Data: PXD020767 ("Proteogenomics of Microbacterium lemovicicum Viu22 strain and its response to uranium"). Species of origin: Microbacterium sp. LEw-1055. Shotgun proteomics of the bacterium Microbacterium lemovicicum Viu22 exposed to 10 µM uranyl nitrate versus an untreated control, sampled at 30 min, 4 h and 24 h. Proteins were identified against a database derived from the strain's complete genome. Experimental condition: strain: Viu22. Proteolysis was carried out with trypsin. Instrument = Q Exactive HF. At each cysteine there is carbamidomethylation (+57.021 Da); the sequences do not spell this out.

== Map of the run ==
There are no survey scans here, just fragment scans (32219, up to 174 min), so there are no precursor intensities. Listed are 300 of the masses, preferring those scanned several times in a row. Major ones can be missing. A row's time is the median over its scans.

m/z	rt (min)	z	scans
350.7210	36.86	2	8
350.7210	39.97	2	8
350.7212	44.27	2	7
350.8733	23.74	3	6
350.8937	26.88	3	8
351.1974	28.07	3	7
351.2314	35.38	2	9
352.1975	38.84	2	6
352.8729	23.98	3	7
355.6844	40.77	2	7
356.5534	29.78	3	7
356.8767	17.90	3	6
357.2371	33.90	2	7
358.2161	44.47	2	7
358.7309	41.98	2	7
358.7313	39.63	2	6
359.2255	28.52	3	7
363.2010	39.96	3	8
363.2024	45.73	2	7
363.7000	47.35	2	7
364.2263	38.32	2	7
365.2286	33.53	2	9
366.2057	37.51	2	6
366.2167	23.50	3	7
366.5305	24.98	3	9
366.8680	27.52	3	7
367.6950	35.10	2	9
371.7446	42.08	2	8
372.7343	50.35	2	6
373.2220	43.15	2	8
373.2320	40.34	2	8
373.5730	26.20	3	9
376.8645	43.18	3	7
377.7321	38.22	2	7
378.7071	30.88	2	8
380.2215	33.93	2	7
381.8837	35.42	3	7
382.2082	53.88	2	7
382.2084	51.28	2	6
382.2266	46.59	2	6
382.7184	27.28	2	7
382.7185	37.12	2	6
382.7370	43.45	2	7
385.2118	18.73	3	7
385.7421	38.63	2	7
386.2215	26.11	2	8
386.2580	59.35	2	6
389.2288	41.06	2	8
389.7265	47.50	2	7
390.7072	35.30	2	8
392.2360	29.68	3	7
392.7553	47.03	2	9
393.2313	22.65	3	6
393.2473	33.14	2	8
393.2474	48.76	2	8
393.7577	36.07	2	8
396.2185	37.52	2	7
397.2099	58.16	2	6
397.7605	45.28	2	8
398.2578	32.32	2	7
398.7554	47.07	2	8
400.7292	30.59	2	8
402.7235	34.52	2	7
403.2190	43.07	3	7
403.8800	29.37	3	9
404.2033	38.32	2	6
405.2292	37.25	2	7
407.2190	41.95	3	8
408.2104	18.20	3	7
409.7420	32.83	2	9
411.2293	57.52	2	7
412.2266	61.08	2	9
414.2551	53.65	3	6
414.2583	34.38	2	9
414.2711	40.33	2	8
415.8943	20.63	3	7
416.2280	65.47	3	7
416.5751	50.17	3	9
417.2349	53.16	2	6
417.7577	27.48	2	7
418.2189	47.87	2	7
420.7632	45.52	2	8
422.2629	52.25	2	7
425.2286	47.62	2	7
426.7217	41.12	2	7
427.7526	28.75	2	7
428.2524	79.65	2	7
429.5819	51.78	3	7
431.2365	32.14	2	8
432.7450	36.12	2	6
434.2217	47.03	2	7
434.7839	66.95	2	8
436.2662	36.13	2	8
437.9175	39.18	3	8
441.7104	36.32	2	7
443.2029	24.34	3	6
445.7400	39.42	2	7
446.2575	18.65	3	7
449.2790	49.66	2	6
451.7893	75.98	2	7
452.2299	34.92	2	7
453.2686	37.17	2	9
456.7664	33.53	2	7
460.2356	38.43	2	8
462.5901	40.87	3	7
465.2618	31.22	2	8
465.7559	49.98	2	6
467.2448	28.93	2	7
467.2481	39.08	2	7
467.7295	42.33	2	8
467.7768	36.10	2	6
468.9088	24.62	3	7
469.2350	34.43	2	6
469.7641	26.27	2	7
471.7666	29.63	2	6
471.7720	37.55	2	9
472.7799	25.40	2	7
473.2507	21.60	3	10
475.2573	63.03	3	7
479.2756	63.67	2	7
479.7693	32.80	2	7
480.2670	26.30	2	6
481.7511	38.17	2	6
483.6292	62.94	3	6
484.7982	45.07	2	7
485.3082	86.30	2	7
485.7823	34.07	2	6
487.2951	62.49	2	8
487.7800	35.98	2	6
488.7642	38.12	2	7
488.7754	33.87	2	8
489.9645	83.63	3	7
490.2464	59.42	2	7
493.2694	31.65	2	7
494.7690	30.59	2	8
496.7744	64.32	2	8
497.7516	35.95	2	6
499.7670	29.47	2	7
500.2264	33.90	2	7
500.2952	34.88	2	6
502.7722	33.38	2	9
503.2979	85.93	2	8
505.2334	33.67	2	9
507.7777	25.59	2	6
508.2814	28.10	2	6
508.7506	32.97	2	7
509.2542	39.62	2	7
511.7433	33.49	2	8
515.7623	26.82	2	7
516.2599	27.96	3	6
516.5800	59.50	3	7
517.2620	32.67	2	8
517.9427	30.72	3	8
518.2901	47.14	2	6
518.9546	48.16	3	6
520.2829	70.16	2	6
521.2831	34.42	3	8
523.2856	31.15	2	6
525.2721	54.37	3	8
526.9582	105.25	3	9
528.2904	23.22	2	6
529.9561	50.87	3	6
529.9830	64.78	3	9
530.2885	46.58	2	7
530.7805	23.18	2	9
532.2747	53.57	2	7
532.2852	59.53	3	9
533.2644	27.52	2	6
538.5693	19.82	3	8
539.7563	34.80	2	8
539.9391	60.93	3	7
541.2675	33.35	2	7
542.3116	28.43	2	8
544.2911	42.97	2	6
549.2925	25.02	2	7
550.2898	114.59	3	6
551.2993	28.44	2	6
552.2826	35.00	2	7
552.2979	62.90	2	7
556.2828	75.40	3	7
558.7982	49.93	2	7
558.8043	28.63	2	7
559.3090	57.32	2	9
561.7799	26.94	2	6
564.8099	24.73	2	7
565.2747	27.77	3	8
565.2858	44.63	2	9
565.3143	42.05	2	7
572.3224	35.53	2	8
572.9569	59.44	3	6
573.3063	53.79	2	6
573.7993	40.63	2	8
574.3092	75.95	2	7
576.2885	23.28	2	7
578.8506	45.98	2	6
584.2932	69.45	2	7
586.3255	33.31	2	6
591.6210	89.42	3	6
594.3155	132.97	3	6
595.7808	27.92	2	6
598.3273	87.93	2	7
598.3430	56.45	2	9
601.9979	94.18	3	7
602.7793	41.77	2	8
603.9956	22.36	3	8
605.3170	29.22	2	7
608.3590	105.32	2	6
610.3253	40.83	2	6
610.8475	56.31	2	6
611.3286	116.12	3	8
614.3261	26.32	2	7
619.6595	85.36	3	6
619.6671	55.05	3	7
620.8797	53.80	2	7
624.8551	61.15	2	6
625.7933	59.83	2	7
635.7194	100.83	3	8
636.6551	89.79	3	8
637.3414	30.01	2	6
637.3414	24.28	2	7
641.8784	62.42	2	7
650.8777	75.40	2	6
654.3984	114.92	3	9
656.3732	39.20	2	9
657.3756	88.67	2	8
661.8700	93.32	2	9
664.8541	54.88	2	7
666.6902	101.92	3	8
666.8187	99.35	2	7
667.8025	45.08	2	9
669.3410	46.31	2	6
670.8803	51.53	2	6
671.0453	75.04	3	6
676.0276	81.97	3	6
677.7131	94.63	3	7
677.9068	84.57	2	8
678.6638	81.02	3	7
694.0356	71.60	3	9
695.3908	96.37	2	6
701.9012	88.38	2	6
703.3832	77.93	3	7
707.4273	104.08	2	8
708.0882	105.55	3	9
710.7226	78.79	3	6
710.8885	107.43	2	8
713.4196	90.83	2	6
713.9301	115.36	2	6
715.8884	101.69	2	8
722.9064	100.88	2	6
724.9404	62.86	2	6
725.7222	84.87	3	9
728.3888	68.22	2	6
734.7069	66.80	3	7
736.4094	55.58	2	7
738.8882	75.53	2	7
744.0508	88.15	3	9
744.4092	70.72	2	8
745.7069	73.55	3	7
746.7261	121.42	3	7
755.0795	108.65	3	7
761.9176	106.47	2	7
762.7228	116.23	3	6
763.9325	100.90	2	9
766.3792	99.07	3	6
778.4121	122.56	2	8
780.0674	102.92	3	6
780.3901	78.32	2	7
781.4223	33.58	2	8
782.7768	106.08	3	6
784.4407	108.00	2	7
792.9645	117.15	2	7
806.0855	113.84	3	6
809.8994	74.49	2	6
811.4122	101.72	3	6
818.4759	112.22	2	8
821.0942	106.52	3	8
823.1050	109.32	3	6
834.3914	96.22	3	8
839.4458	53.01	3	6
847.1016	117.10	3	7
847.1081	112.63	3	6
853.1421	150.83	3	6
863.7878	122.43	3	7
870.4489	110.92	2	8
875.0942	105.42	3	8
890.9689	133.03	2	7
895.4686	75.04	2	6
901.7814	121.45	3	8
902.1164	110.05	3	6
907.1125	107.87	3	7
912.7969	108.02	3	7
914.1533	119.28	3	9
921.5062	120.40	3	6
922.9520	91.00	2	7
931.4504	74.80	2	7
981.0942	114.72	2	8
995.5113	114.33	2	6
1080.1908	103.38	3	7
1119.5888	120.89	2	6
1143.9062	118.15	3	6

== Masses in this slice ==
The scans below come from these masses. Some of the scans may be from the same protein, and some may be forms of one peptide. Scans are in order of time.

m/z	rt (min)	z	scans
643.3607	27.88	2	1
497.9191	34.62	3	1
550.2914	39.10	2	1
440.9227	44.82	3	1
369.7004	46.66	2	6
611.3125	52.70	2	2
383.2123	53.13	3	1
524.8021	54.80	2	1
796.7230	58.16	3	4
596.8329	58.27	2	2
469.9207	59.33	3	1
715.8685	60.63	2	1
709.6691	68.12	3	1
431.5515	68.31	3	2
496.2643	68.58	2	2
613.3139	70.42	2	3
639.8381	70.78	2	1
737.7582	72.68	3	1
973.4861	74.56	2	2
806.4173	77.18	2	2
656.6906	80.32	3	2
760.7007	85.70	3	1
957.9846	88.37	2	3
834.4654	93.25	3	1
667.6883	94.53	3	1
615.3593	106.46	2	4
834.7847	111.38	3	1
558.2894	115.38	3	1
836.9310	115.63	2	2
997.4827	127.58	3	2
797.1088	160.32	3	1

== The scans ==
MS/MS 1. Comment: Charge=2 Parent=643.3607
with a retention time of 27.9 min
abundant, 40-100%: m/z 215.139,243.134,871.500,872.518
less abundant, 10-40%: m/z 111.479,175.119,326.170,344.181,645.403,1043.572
Peptide: LETAPEKLTQR, probability 99%
Source protein: Transcription termination factor Rho (rho, A0A4Y4B8I8, Microbacterium maritypicum)
Matched peaks: 175.119 is y1 +R, 645.403 is y5, 871.500 is y7 +PE, 243.134 is b2 +LE, 344.181 is b3 +T, 326.170 is b3-H2O, 215.139 is a2

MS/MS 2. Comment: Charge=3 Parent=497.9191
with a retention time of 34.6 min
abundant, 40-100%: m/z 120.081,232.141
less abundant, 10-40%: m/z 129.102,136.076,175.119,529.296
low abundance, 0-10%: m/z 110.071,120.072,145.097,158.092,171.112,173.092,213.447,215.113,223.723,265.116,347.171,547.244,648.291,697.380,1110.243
Peptide: KVVSDPAFTAEDGR, probability 99%
Matched peaks: 175.119 is y1 +R, 232.141 is y2 +G, 347.171 is y3 +D, 547.244 is y5 +AE, 648.291 is y6 +T, 529.296 is b5, 697.380 is b7 +PA, 158.092 is y1-NH3, 215.113 is y2-NH3, 145.097 is internal TA-CO, 173.092 is internal TA, 120.081 is imm(F)

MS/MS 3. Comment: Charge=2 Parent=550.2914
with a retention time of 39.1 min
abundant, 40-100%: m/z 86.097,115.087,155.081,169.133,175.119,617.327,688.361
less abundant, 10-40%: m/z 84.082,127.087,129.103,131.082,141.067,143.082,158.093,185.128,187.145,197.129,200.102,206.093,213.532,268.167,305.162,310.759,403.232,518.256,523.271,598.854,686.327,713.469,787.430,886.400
Peptide: GTGPVAVDVER, probability 99%
Source protein: Ribonuclease D (RSA3_13040, A0A147F586, Microbacterium testaceum)
Matched peaks: 175.119 is y1 +R, 403.232 is y3 +VE, 518.256 is y4 +D, 617.327 is y5 +V, 688.361 is y6 +A, 787.430 is y7 +V, 158.093 is y1-NH3, 141.067 is b2-H2O, 131.082 is a2, 268.167 is internal PVA

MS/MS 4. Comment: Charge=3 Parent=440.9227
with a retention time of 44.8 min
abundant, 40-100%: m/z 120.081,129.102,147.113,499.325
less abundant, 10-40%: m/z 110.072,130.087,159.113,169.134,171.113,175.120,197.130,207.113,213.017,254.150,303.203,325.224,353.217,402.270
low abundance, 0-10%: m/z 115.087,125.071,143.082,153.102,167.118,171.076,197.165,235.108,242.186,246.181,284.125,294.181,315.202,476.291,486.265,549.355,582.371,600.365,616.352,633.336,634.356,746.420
Peptide: KLSFTGSTPVGVK, probability 99%
Source protein: Succinate-semialdehyde dehydrogenase (RSA3_17190, A0A147F2Q1, Microbacterium testaceum)
Matched peaks: 147.113 is y1 +K, 246.181 is y2 +V, 303.203 is y3 +G, 402.270 is y4 +V, 499.325 is y5 +P, 242.186 is b2 +KL, 476.291 is b4 +SF, 634.356 is b6 +TG, 129.102 is y1-H2O, 130.087 is y1-NH3, 254.150 is internal PVG, 353.217 is internal PVGV, 120.081 is imm(F)

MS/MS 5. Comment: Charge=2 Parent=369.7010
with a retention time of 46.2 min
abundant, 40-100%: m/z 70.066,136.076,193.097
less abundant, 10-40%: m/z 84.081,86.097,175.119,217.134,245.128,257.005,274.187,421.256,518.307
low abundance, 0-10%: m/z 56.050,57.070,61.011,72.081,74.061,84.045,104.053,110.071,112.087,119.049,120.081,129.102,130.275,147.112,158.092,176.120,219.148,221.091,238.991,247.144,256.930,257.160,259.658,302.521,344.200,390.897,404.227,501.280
Peptide: no peptide assigned

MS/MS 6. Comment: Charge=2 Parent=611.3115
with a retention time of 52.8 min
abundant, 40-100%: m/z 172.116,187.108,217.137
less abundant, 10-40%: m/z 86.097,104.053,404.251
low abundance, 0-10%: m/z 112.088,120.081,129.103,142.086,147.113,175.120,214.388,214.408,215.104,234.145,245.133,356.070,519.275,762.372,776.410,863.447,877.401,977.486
Peptide: MINSGSLDGLSK, probability 99%
Matched peaks: 147.113 is y1 +K, 234.145 is y2 +S, 404.251 is y4 +GL, 519.275 is y5 +D, 776.410 is y8 +GSL, 863.447 is y9 +S, 977.486 is y10 +N, 245.133 is b2 +MI, 129.103 is y1-H2O, 217.137 is a2, 86.097 is imm(L/I), 104.053 is imm(M)

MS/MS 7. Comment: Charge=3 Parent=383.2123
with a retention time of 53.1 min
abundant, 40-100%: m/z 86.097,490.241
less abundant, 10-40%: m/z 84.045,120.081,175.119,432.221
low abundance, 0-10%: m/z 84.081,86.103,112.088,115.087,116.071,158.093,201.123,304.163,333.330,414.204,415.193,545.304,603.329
Peptide: RAFDLLQER, probability 99%
Source protein: Succinate-semialdehyde dehydrogenase (RSA3_17190, A0A147F2Q1, Microbacterium testaceum)
Matched peaks: 175.119 is y1 +R, 304.163 is y2 +E, 432.221 is y3 +Q, 545.304 is y4 +L, 490.241 is b4, 603.329 is b5 +L, 158.093 is y1-NH3, 415.193 is y3-NH3, 84.045 is imm(E-H2O), 86.097 is imm(L/I), 112.088 is imm(R-NH3), 120.081 is imm(F)

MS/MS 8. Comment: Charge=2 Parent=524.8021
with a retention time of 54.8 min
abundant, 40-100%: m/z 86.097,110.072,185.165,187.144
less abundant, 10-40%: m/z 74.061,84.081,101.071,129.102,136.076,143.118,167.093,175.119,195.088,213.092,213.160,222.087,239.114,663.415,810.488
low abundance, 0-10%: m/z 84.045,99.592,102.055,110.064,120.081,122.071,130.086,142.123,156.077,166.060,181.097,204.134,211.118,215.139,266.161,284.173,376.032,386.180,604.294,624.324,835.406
Peptide: THFIYLVR, probability 90%
Matched peaks: 175.119 is y1 +R, 663.415 is y5, 810.488 is y6 +F, 239.114 is b2 +TH, 386.180 is b3 +F, 74.061 is a1, 211.118 is a2, 185.165 is internal LV-CO, 213.160 is internal LV, 86.097 is imm(L/I), 110.072 is imm(H), 120.081 is imm(F), 136.076 is imm(Y)

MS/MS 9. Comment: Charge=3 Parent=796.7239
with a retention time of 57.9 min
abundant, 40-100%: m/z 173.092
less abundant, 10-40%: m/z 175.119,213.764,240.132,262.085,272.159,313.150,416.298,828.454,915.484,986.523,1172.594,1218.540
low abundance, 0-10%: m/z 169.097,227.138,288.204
Peptide: TAVSAIGAADEETADASPEADLRK, probability 90%
Matched peaks: 416.298 is y3 +LRK, 828.454 is y7, 915.484 is y8 +S, 986.523 is y9 +A, 1172.594 is y11 +AD, 173.092 is b2 +TA, 272.159 is b3 +V

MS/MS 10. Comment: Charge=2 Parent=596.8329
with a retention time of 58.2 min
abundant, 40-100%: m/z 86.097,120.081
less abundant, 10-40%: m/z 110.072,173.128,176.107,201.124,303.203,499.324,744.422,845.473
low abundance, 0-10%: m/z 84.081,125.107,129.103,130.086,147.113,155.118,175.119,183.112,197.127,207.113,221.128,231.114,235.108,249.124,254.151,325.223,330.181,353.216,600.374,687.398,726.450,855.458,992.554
Against scan 4, the neutral mass is about 128.10 Da lighter. The peaks in common include that scan's y1, y3 and y5.
Peptide: LSFTGSTPVGVK, probability 99%
Source protein: Succinate-semialdehyde dehydrogenase (RSA3_17190, A0A147F2Q1, Microbacterium testaceum)
Matched peaks: 147.113 is y1 +K, 303.203 is y3 +GV, 499.324 is y5 +PV, 600.374 is y6 +T, 687.398 is y7 +S, 744.422 is y8 +G, 845.473 is y9 +T, 992.554 is y10 +F, 201.124 is b2 +LS, 129.103 is y1-H2O, 130.086 is y1-NH3, 183.112 is b2-H2O, 330.181 is b3-H2O, 173.128 is a2, 197.127 is internal PV, 207.113 is internal SF-CO, 221.128 is internal FT-CO, 231.114 is internal FT-H2O, 235.108 is internal SF, 249.124 is internal FT, 254.151 is internal PVG, 353.216 is internal PVGV, 84.081 is imm(K-NH3), 86.097 is imm(L/I), 120.081 is imm(F)

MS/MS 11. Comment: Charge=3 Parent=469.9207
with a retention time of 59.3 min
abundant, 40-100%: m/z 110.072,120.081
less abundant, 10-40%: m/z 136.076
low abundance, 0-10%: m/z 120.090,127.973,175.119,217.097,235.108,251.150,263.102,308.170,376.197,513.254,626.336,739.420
Peptide: FDVGLHLIHSGGR, probability 99%
Matched peaks: 175.119 is y1 +R, 376.197 is y4 +SGG, 513.254 is y5 +H, 626.336 is y6 +I, 739.420 is y7 +L, 263.102 is b2 +FD, 235.108 is a2, 251.150 is internal LH, 308.170 is internal GLH, 110.072 is imm(H), 120.081 is imm(F)

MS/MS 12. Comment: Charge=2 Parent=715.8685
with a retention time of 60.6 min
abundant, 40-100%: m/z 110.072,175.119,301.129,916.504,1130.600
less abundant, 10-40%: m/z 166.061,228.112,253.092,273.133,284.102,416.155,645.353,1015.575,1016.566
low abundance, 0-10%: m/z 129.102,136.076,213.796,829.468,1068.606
Peptide: YHDVSAIVELER, probability 99%
Matched peaks: 175.119 is y1 +R, 645.353 is y5, 829.468 is y7 +AI, 916.504 is y8 +S, 1015.575 is y9 +V, 1130.600 is y10 +D, 301.129 is b2 +YH, 416.155 is b3 +D, 273.133 is a2, 253.092 is internal HD, 110.072 is imm(H), 136.076 is imm(Y)

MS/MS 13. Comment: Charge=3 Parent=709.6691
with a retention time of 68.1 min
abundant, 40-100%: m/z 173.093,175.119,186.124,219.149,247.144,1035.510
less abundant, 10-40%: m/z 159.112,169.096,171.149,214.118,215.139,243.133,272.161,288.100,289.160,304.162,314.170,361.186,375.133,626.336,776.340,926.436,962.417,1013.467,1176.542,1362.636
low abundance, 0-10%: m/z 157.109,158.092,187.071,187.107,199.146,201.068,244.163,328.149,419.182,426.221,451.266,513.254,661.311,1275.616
Peptide: FVNVSSMSVYSNADLSHGGR, probability 99%
Matched peaks: 175.119 is y1 +R, 289.160 is y3 +GG, 426.221 is y4 +H, 513.254 is y5 +S, 626.336 is y6 +L, 926.436 is y9 +NAD, 1013.467 is y10 +S, 1176.542 is y11 +Y, 1275.616 is y12 +V, 1362.636 is y13 +S, 247.144 is b2 +FV, 361.186 is b3 +N, 157.109 is y1-H2O, 158.092 is y1-NH3, 219.149 is a2, 159.112 is internal VS-CO, 169.096 is internal VS-H2O, 186.124 is internal VN-CO, 187.071 is internal AD, 187.107 is internal VS, 214.118 is internal VN

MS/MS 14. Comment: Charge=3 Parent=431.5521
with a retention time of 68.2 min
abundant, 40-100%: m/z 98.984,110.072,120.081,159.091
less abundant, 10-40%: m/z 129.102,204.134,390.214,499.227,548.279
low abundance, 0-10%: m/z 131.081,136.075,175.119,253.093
Peptide: FVHDFVSAWGK, probability 90%
Matched peaks: 204.134 is y2 +GK, 390.214 is y3 +W, 548.279 is y5 +SA, 499.227 is b4, 129.102 is y1-H2O, 253.093 is internal HD, 110.072 is imm(H), 120.081 is imm(F), 159.091 is imm(W)

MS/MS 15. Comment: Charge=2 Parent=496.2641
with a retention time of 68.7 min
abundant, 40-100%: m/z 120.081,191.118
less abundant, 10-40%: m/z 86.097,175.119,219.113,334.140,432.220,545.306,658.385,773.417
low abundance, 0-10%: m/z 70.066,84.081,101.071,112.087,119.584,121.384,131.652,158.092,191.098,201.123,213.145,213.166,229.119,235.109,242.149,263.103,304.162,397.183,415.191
Against scan 7, the neutral mass is about 156.10 Da lighter. Shared peaks include that scan's y1, y2, y3 and y4. Shifted by that mass: that scan's b4 to 334.140 (b3 here).
Peptide: AFDLLQER, probability 99%
Source protein: Succinate-semialdehyde dehydrogenase (RSA3_17190, A0A147F2Q1, Microbacterium testaceum)
Matched peaks: 175.119 is y1 +R, 304.162 is y2 +E, 432.220 is y3 +Q, 545.306 is y4 +L, 658.385 is y5 +L, 773.417 is y6 +D, 219.113 is b2 +AF, 334.140 is b3 +D, 158.092 is y1-NH3, 415.191 is y3-NH3, 191.118 is a2, 201.123 is internal DL-CO, 229.119 is internal DL, 235.109 is internal FD-CO, 242.149 is internal LQ, 263.103 is internal FD, 86.097 is imm(L/I), 101.071 is imm(Q), 112.087 is imm(R-NH3), 120.081 is imm(F)

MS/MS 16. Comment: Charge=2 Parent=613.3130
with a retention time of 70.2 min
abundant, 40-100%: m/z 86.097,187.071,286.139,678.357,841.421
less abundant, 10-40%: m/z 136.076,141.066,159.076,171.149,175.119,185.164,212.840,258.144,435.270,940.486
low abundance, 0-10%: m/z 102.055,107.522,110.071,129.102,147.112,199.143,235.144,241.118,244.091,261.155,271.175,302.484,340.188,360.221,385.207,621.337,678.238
Peptide: GEVVYGGEFLR, probability 99%
Source protein: Succinate-semialdehyde dehydrogenase (RSA3_17190, A0A147F2Q1, Microbacterium testaceum)
Matched peaks: 175.119 is y1 +R, 435.270 is y3 +FL, 621.337 is y5 +GE, 678.357 is y6 +G, 841.421 is y7 +Y, 940.486 is y8 +V, 187.071 is b2 +GE, 286.139 is b3 +V, 385.207 is b4 +V, 271.175 is y2-NH3, 159.076 is a2, 258.144 is a3, 171.149 is internal VV-CO, 199.143 is internal VV, 244.091 is internal GGE, 86.097 is imm(L/I), 102.055 is imm(E), 136.076 is imm(Y)

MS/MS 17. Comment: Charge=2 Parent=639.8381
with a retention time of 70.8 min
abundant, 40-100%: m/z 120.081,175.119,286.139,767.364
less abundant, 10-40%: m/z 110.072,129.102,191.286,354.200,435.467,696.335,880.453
Peptide: LGDLLAGTYAER, probability 90%
Matched peaks: 175.119 is y1 +R, 696.335 is y6, 767.364 is y7 +A, 880.453 is y8 +L, 286.139 is b3 +LGD

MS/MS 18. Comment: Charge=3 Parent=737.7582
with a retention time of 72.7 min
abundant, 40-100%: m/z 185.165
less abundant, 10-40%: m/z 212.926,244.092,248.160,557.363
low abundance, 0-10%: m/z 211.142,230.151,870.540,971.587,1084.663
Peptide: VIDGAVDDLTKITGQKPIVTK, probability 90%
Matched peaks: 248.160 is y2 +TK, 557.363 is y5 +PIV, 870.540 is y8 +GQK, 971.587 is y9 +T, 1084.663 is y10 +I, 230.151 is y2-H2O, 185.165 is a2, 211.142 is internal PI, 244.092 is internal DGA

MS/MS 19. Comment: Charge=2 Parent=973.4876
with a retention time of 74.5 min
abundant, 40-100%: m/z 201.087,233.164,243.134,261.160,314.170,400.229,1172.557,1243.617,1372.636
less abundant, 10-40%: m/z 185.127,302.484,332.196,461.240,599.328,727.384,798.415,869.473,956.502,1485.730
Peptide: FLAELEASESAAQAQGPRA, probability 99%
Matched peaks: 400.229 is y4, 599.328 is y6 +AQ, 727.384 is y7 +Q, 798.415 is y8 +A, 869.473 is y9 +A, 956.502 is y10 +S, 1172.557 is y12 +SE, 1243.617 is y13 +A, 1372.636 is y14 +E, 1485.730 is y15 +L, 261.160 is b2 +FL, 332.196 is b3 +A, 461.240 is b4 +E, 233.164 is a2, 185.127 is internal LA, 201.087 is internal AE, 243.134 is internal EL, 314.170 is internal LAE

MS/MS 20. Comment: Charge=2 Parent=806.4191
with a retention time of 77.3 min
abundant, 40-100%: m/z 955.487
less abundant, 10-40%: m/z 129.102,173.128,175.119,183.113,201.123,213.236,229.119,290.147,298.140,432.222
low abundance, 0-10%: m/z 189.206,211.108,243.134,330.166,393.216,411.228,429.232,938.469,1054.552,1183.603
Peptide: EVSIEVPPLTDQER, probability 90%
Matched peaks: 175.119 is y1 +R, 432.222 is y3 +QE, 955.487 is y8, 1054.552 is y9 +V, 1183.603 is y10 +E, 229.119 is b2 +EV, 429.232 is b4 +SI, 938.469 is y8-NH3, 211.108 is b2-H2O, 298.140 is b3-H2O, 411.228 is b4-H2O, 201.123 is a2, 243.134 is internal IE, 330.166 is internal SIE

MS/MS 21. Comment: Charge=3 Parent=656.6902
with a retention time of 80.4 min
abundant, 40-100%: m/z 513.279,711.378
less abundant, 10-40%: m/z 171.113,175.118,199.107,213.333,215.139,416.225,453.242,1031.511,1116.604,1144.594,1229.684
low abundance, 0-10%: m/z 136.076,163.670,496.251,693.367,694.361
Peptide: IEGYDRIPSILPTPPSGR, probability 90%
Matched peaks: 175.118 is y1 +R, 416.225 is y4 +PSG, 513.279 is y5 +P, 711.378 is y7 +PT, 1031.511 is b9, 1144.594 is b10 +I, 496.251 is y5-NH3, 693.367 is y7-H2O, 215.139 is a2, 1116.604 is a10, 171.113 is internal PT-CO, 199.107 is internal PT, 136.076 is imm(Y)

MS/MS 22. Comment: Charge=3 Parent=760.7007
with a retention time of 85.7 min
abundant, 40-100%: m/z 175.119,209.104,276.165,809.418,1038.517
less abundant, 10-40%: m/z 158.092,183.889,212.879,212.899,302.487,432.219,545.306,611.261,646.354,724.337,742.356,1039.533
Peptide: HADFASIGTNDLTQYTLAADR, probability 90%
Matched peaks: 175.119 is y1 +R, 432.219 is y4 +AAD, 545.306 is y5 +L, 646.354 is y6 +T, 809.418 is y7 +Y, 1038.517 is y9 +TQ, 209.104 is b2 +HA, 742.356 is b7, 158.092 is y1-NH3, 611.261 is b6-H2O, 724.337 is b7-H2O

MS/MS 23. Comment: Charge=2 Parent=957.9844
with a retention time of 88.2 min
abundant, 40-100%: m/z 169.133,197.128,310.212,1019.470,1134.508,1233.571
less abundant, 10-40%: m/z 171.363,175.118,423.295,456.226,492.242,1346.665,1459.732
Peptide: MGAPVLLVDGAGNLDESTR, probability 90%
Matched peaks: 175.118 is y1 +R, 492.242 is y4 +EST, 1019.470 is y10, 1134.508 is y11 +D, 1233.571 is y12 +V, 1346.665 is y13 +L, 1459.732 is y14 +L, 456.226 is b5, 169.133 is internal PV-CO, 197.128 is internal PV, 310.212 is internal PVL, 423.295 is internal PVLL

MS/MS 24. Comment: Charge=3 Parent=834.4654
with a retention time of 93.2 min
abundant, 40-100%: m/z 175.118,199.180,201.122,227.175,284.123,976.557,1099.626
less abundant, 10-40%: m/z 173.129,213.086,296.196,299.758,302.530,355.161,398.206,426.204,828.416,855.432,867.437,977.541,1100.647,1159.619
Peptide: no confident match

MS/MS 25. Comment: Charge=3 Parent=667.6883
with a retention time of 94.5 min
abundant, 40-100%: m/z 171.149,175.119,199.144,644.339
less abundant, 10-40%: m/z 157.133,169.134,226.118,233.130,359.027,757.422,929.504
Peptide: VVMFEAGPQLTAIPGESVR, probability 90%
Matched peaks: 175.119 is y1 +R, 644.339 is y6, 757.422 is y7 +I, 929.504 is y9 +TA, 199.144 is b2 +VV, 171.149 is a2, 226.118 is internal PQ

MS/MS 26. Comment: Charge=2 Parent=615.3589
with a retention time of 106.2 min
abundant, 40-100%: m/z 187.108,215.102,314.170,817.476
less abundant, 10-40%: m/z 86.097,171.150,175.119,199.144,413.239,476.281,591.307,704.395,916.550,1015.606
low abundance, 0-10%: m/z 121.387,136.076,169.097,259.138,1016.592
Peptide: DVVVLLDSITR, probability 99%
Source protein: Transcription termination factor Rho (rho, A0A4Y4B8I8, Microbacterium maritypicum)
Matched peaks: 175.119 is y1 +R, 476.281 is y4 +SIT, 591.307 is y5 +D, 704.395 is y6 +L, 817.476 is y7 +L, 916.550 is y8 +V, 1015.606 is y9 +V, 215.102 is b2 +DV, 314.170 is b3 +V, 413.239 is b4 +V, 259.138 is y2-NH3, 187.108 is a2, 171.150 is internal VV-CO, 199.144 is internal VV, 86.097 is imm(L/I)

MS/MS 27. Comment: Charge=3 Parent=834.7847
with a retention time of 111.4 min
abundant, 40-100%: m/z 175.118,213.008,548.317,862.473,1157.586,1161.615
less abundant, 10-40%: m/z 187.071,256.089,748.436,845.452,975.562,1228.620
Peptide: GTDIVRVPFGDALGELNTVPLYR, probability 90%
Matched peaks: 175.118 is y1 +R, 548.317 is y4 +PLY, 748.436 is y6 +TV, 862.473 is y7 +N, 975.562 is y8 +L, 1161.615 is y10 +GE, 1157.586 is b11, 1228.620 is b12 +A, 845.452 is y7-NH3, 256.089 is b3-H2O, 187.071 is internal DA

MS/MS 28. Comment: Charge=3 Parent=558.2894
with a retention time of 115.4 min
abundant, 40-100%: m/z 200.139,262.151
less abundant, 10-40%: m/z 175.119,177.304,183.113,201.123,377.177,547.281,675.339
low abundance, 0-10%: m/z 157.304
Peptide: NLGTDLEAAIQAVDSR, probability 90%
Matched peaks: 175.119 is y1 +R, 262.151 is y2 +S, 377.177 is y3 +D, 547.281 is y5 +AV, 675.339 is y6 +Q, 200.139 is a2

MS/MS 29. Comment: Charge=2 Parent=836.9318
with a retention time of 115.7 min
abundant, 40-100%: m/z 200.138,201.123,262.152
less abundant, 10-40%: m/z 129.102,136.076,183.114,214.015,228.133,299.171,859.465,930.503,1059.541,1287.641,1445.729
Peptide: NLGTDLEAAIQAVDSR, probability 90%
Matched peaks: 262.152 is y2 +SR, 859.465 is y8, 930.503 is y9 +A, 1059.541 is y10 +E, 1445.729 is y14, 228.133 is b2 +NL, 200.138 is a2, 299.171 is internal QAV

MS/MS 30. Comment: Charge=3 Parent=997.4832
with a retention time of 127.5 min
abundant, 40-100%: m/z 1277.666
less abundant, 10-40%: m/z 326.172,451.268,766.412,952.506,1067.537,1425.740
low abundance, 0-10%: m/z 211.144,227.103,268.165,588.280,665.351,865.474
Peptide: ATIGNMSPEFGSTAAMFPIDSVTVDYLR, probability 90%
Matched peaks: 451.268 is y3 +YLR, 665.351 is y5 +VD, 766.412 is y6 +T, 865.474 is y7 +V, 952.506 is y8 +S, 1067.537 is y9 +D, 1277.666 is y11 +PI, 588.280 is b6, 268.165 is b3-H2O, 211.144 is internal PI, 227.103 is internal PE, 326.172 is internal PID

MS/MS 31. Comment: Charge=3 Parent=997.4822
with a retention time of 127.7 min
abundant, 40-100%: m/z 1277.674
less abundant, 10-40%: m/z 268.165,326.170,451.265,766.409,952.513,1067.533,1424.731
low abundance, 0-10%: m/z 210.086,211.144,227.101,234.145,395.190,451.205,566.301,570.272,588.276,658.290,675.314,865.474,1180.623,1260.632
The same precursor as scan 30 and at about the same time. The peaks in common include that scan's b6, y3, y6, y7, y8, y9 and y11.
Peptide: ATIGNMSPEFGSTAAMFPIDSVTVDYLR, probability 90%
Matched peaks: 451.265 is y3 +YLR, 566.301 is y4 +D, 766.409 is y6 +TV, 865.474 is y7 +V, 952.513 is y8 +S, 1067.533 is y9 +D, 1180.623 is y10 +I, 1277.674 is y11 +P, 1424.731 is y12 +F, 588.276 is b6, 675.314 is b7 +S, 1260.632 is y11-NH3, 268.165 is b3-H2O, 570.272 is b6-H2O, 658.290 is b7-NH3, 211.144 is internal PI, 227.101 is internal PE, 326.170 is internal PID

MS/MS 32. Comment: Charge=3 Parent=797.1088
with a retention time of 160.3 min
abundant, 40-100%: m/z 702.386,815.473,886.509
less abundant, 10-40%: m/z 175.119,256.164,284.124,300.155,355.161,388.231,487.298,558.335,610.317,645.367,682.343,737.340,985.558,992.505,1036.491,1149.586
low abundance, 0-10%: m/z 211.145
Peptide: AALPEGAPDAVIADLVAIGSAVAAAR, probability 90%
Matched peaks: 175.119 is y1 +R, 388.231 is y4 +AAA, 487.298 is y5 +V, 558.335 is y6 +A, 645.367 is y7 +S, 702.386 is y8 +G, 815.473 is y9 +I, 886.509 is y10 +A, 256.164 is b3 +AAL, 610.317 is b7, 992.505 is b11, 211.145 is internal LP, 284.124 is internal PEG, 300.155 is internal IAD, 355.161 is internal PEGA

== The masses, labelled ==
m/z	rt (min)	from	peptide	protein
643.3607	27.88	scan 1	LETAPEKLTQR	rho
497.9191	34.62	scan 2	KVVSDPAFTAEDGR	-
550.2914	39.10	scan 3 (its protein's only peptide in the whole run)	GTGPVAVDVER	Ribonuclease D (A0A147F586) (rests on one peptide)
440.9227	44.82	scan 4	KLSFTGSTPVGVK	Succinate-semialdehyde dehydrogenase (A0A147F2Q1)
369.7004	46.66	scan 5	unlabelled	-
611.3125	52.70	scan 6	MINSGSLDGLSK	-
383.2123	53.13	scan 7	RAFDLLQER	Succinate-semialdehyde dehydrogenase (A0A147F2Q1)
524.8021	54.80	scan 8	THFIYLVR	-
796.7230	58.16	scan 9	TAVSAIGAADEETADASPEADLRK	-
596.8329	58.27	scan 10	LSFTGSTPVGVK	Succinate-semialdehyde dehydrogenase (A0A147F2Q1)
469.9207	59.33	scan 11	FDVGLHLIHSGGR	-
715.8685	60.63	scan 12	YHDVSAIVELER	-
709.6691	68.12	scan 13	FVNVSSMSVYSNADLSHGGR	-
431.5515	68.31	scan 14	FVHDFVSAWGK	-
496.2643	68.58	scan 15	AFDLLQER	Succinate-semialdehyde dehydrogenase (A0A147F2Q1)
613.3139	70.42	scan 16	GEVVYGGEFLR	Succinate-semialdehyde dehydrogenase (A0A147F2Q1)
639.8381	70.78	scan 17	LGDLLAGTYAER	-
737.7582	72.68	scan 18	VIDGAVDDLTKITGQKPIVTK	-
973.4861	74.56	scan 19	FLAELEASESAAQAQGPRA	-
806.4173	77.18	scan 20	EVSIEVPPLTDQER	-
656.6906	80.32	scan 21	IEGYDRIPSILPTPPSGR	-
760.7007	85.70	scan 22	HADFASIGTNDLTQYTLAADR	-
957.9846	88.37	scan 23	MGAPVLLVDGAGNLDESTR	-
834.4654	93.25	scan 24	unlabelled	-
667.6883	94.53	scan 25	VVMFEAGPQLTAIPGESVR	-
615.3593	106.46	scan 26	DVVVLLDSITR	rho
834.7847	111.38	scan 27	GTDIVRVPFGDALGELNTVPLYR	-
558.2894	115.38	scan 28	NLGTDLEAAIQAVDSR	-
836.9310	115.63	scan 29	NLGTDLEAAIQAVDSR	-
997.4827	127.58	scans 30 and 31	ATIGNMSPEFGSTAAMFPIDSVTVDYLR	-
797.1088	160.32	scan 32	AALPEGAPDAVIADLVAIGSAVAAAR	-

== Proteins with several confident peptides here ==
- Scans 1 and 26: 2 peptides of Transcription termination factor Rho (rho, A0A4Y4B8I8, Microbacterium maritypicum). These scans cover residues 351-361 and 460-470 of its 636 residues.
- Scans 4, 7, 10, 15 and 16: 5 peptides of Succinate-semialdehyde dehydrogenase (RSA3_17190, A0A147F2Q1, Microbacterium testaceum). These scans cover residues 82-90, 111-121 and 233-245 of its 490 residues.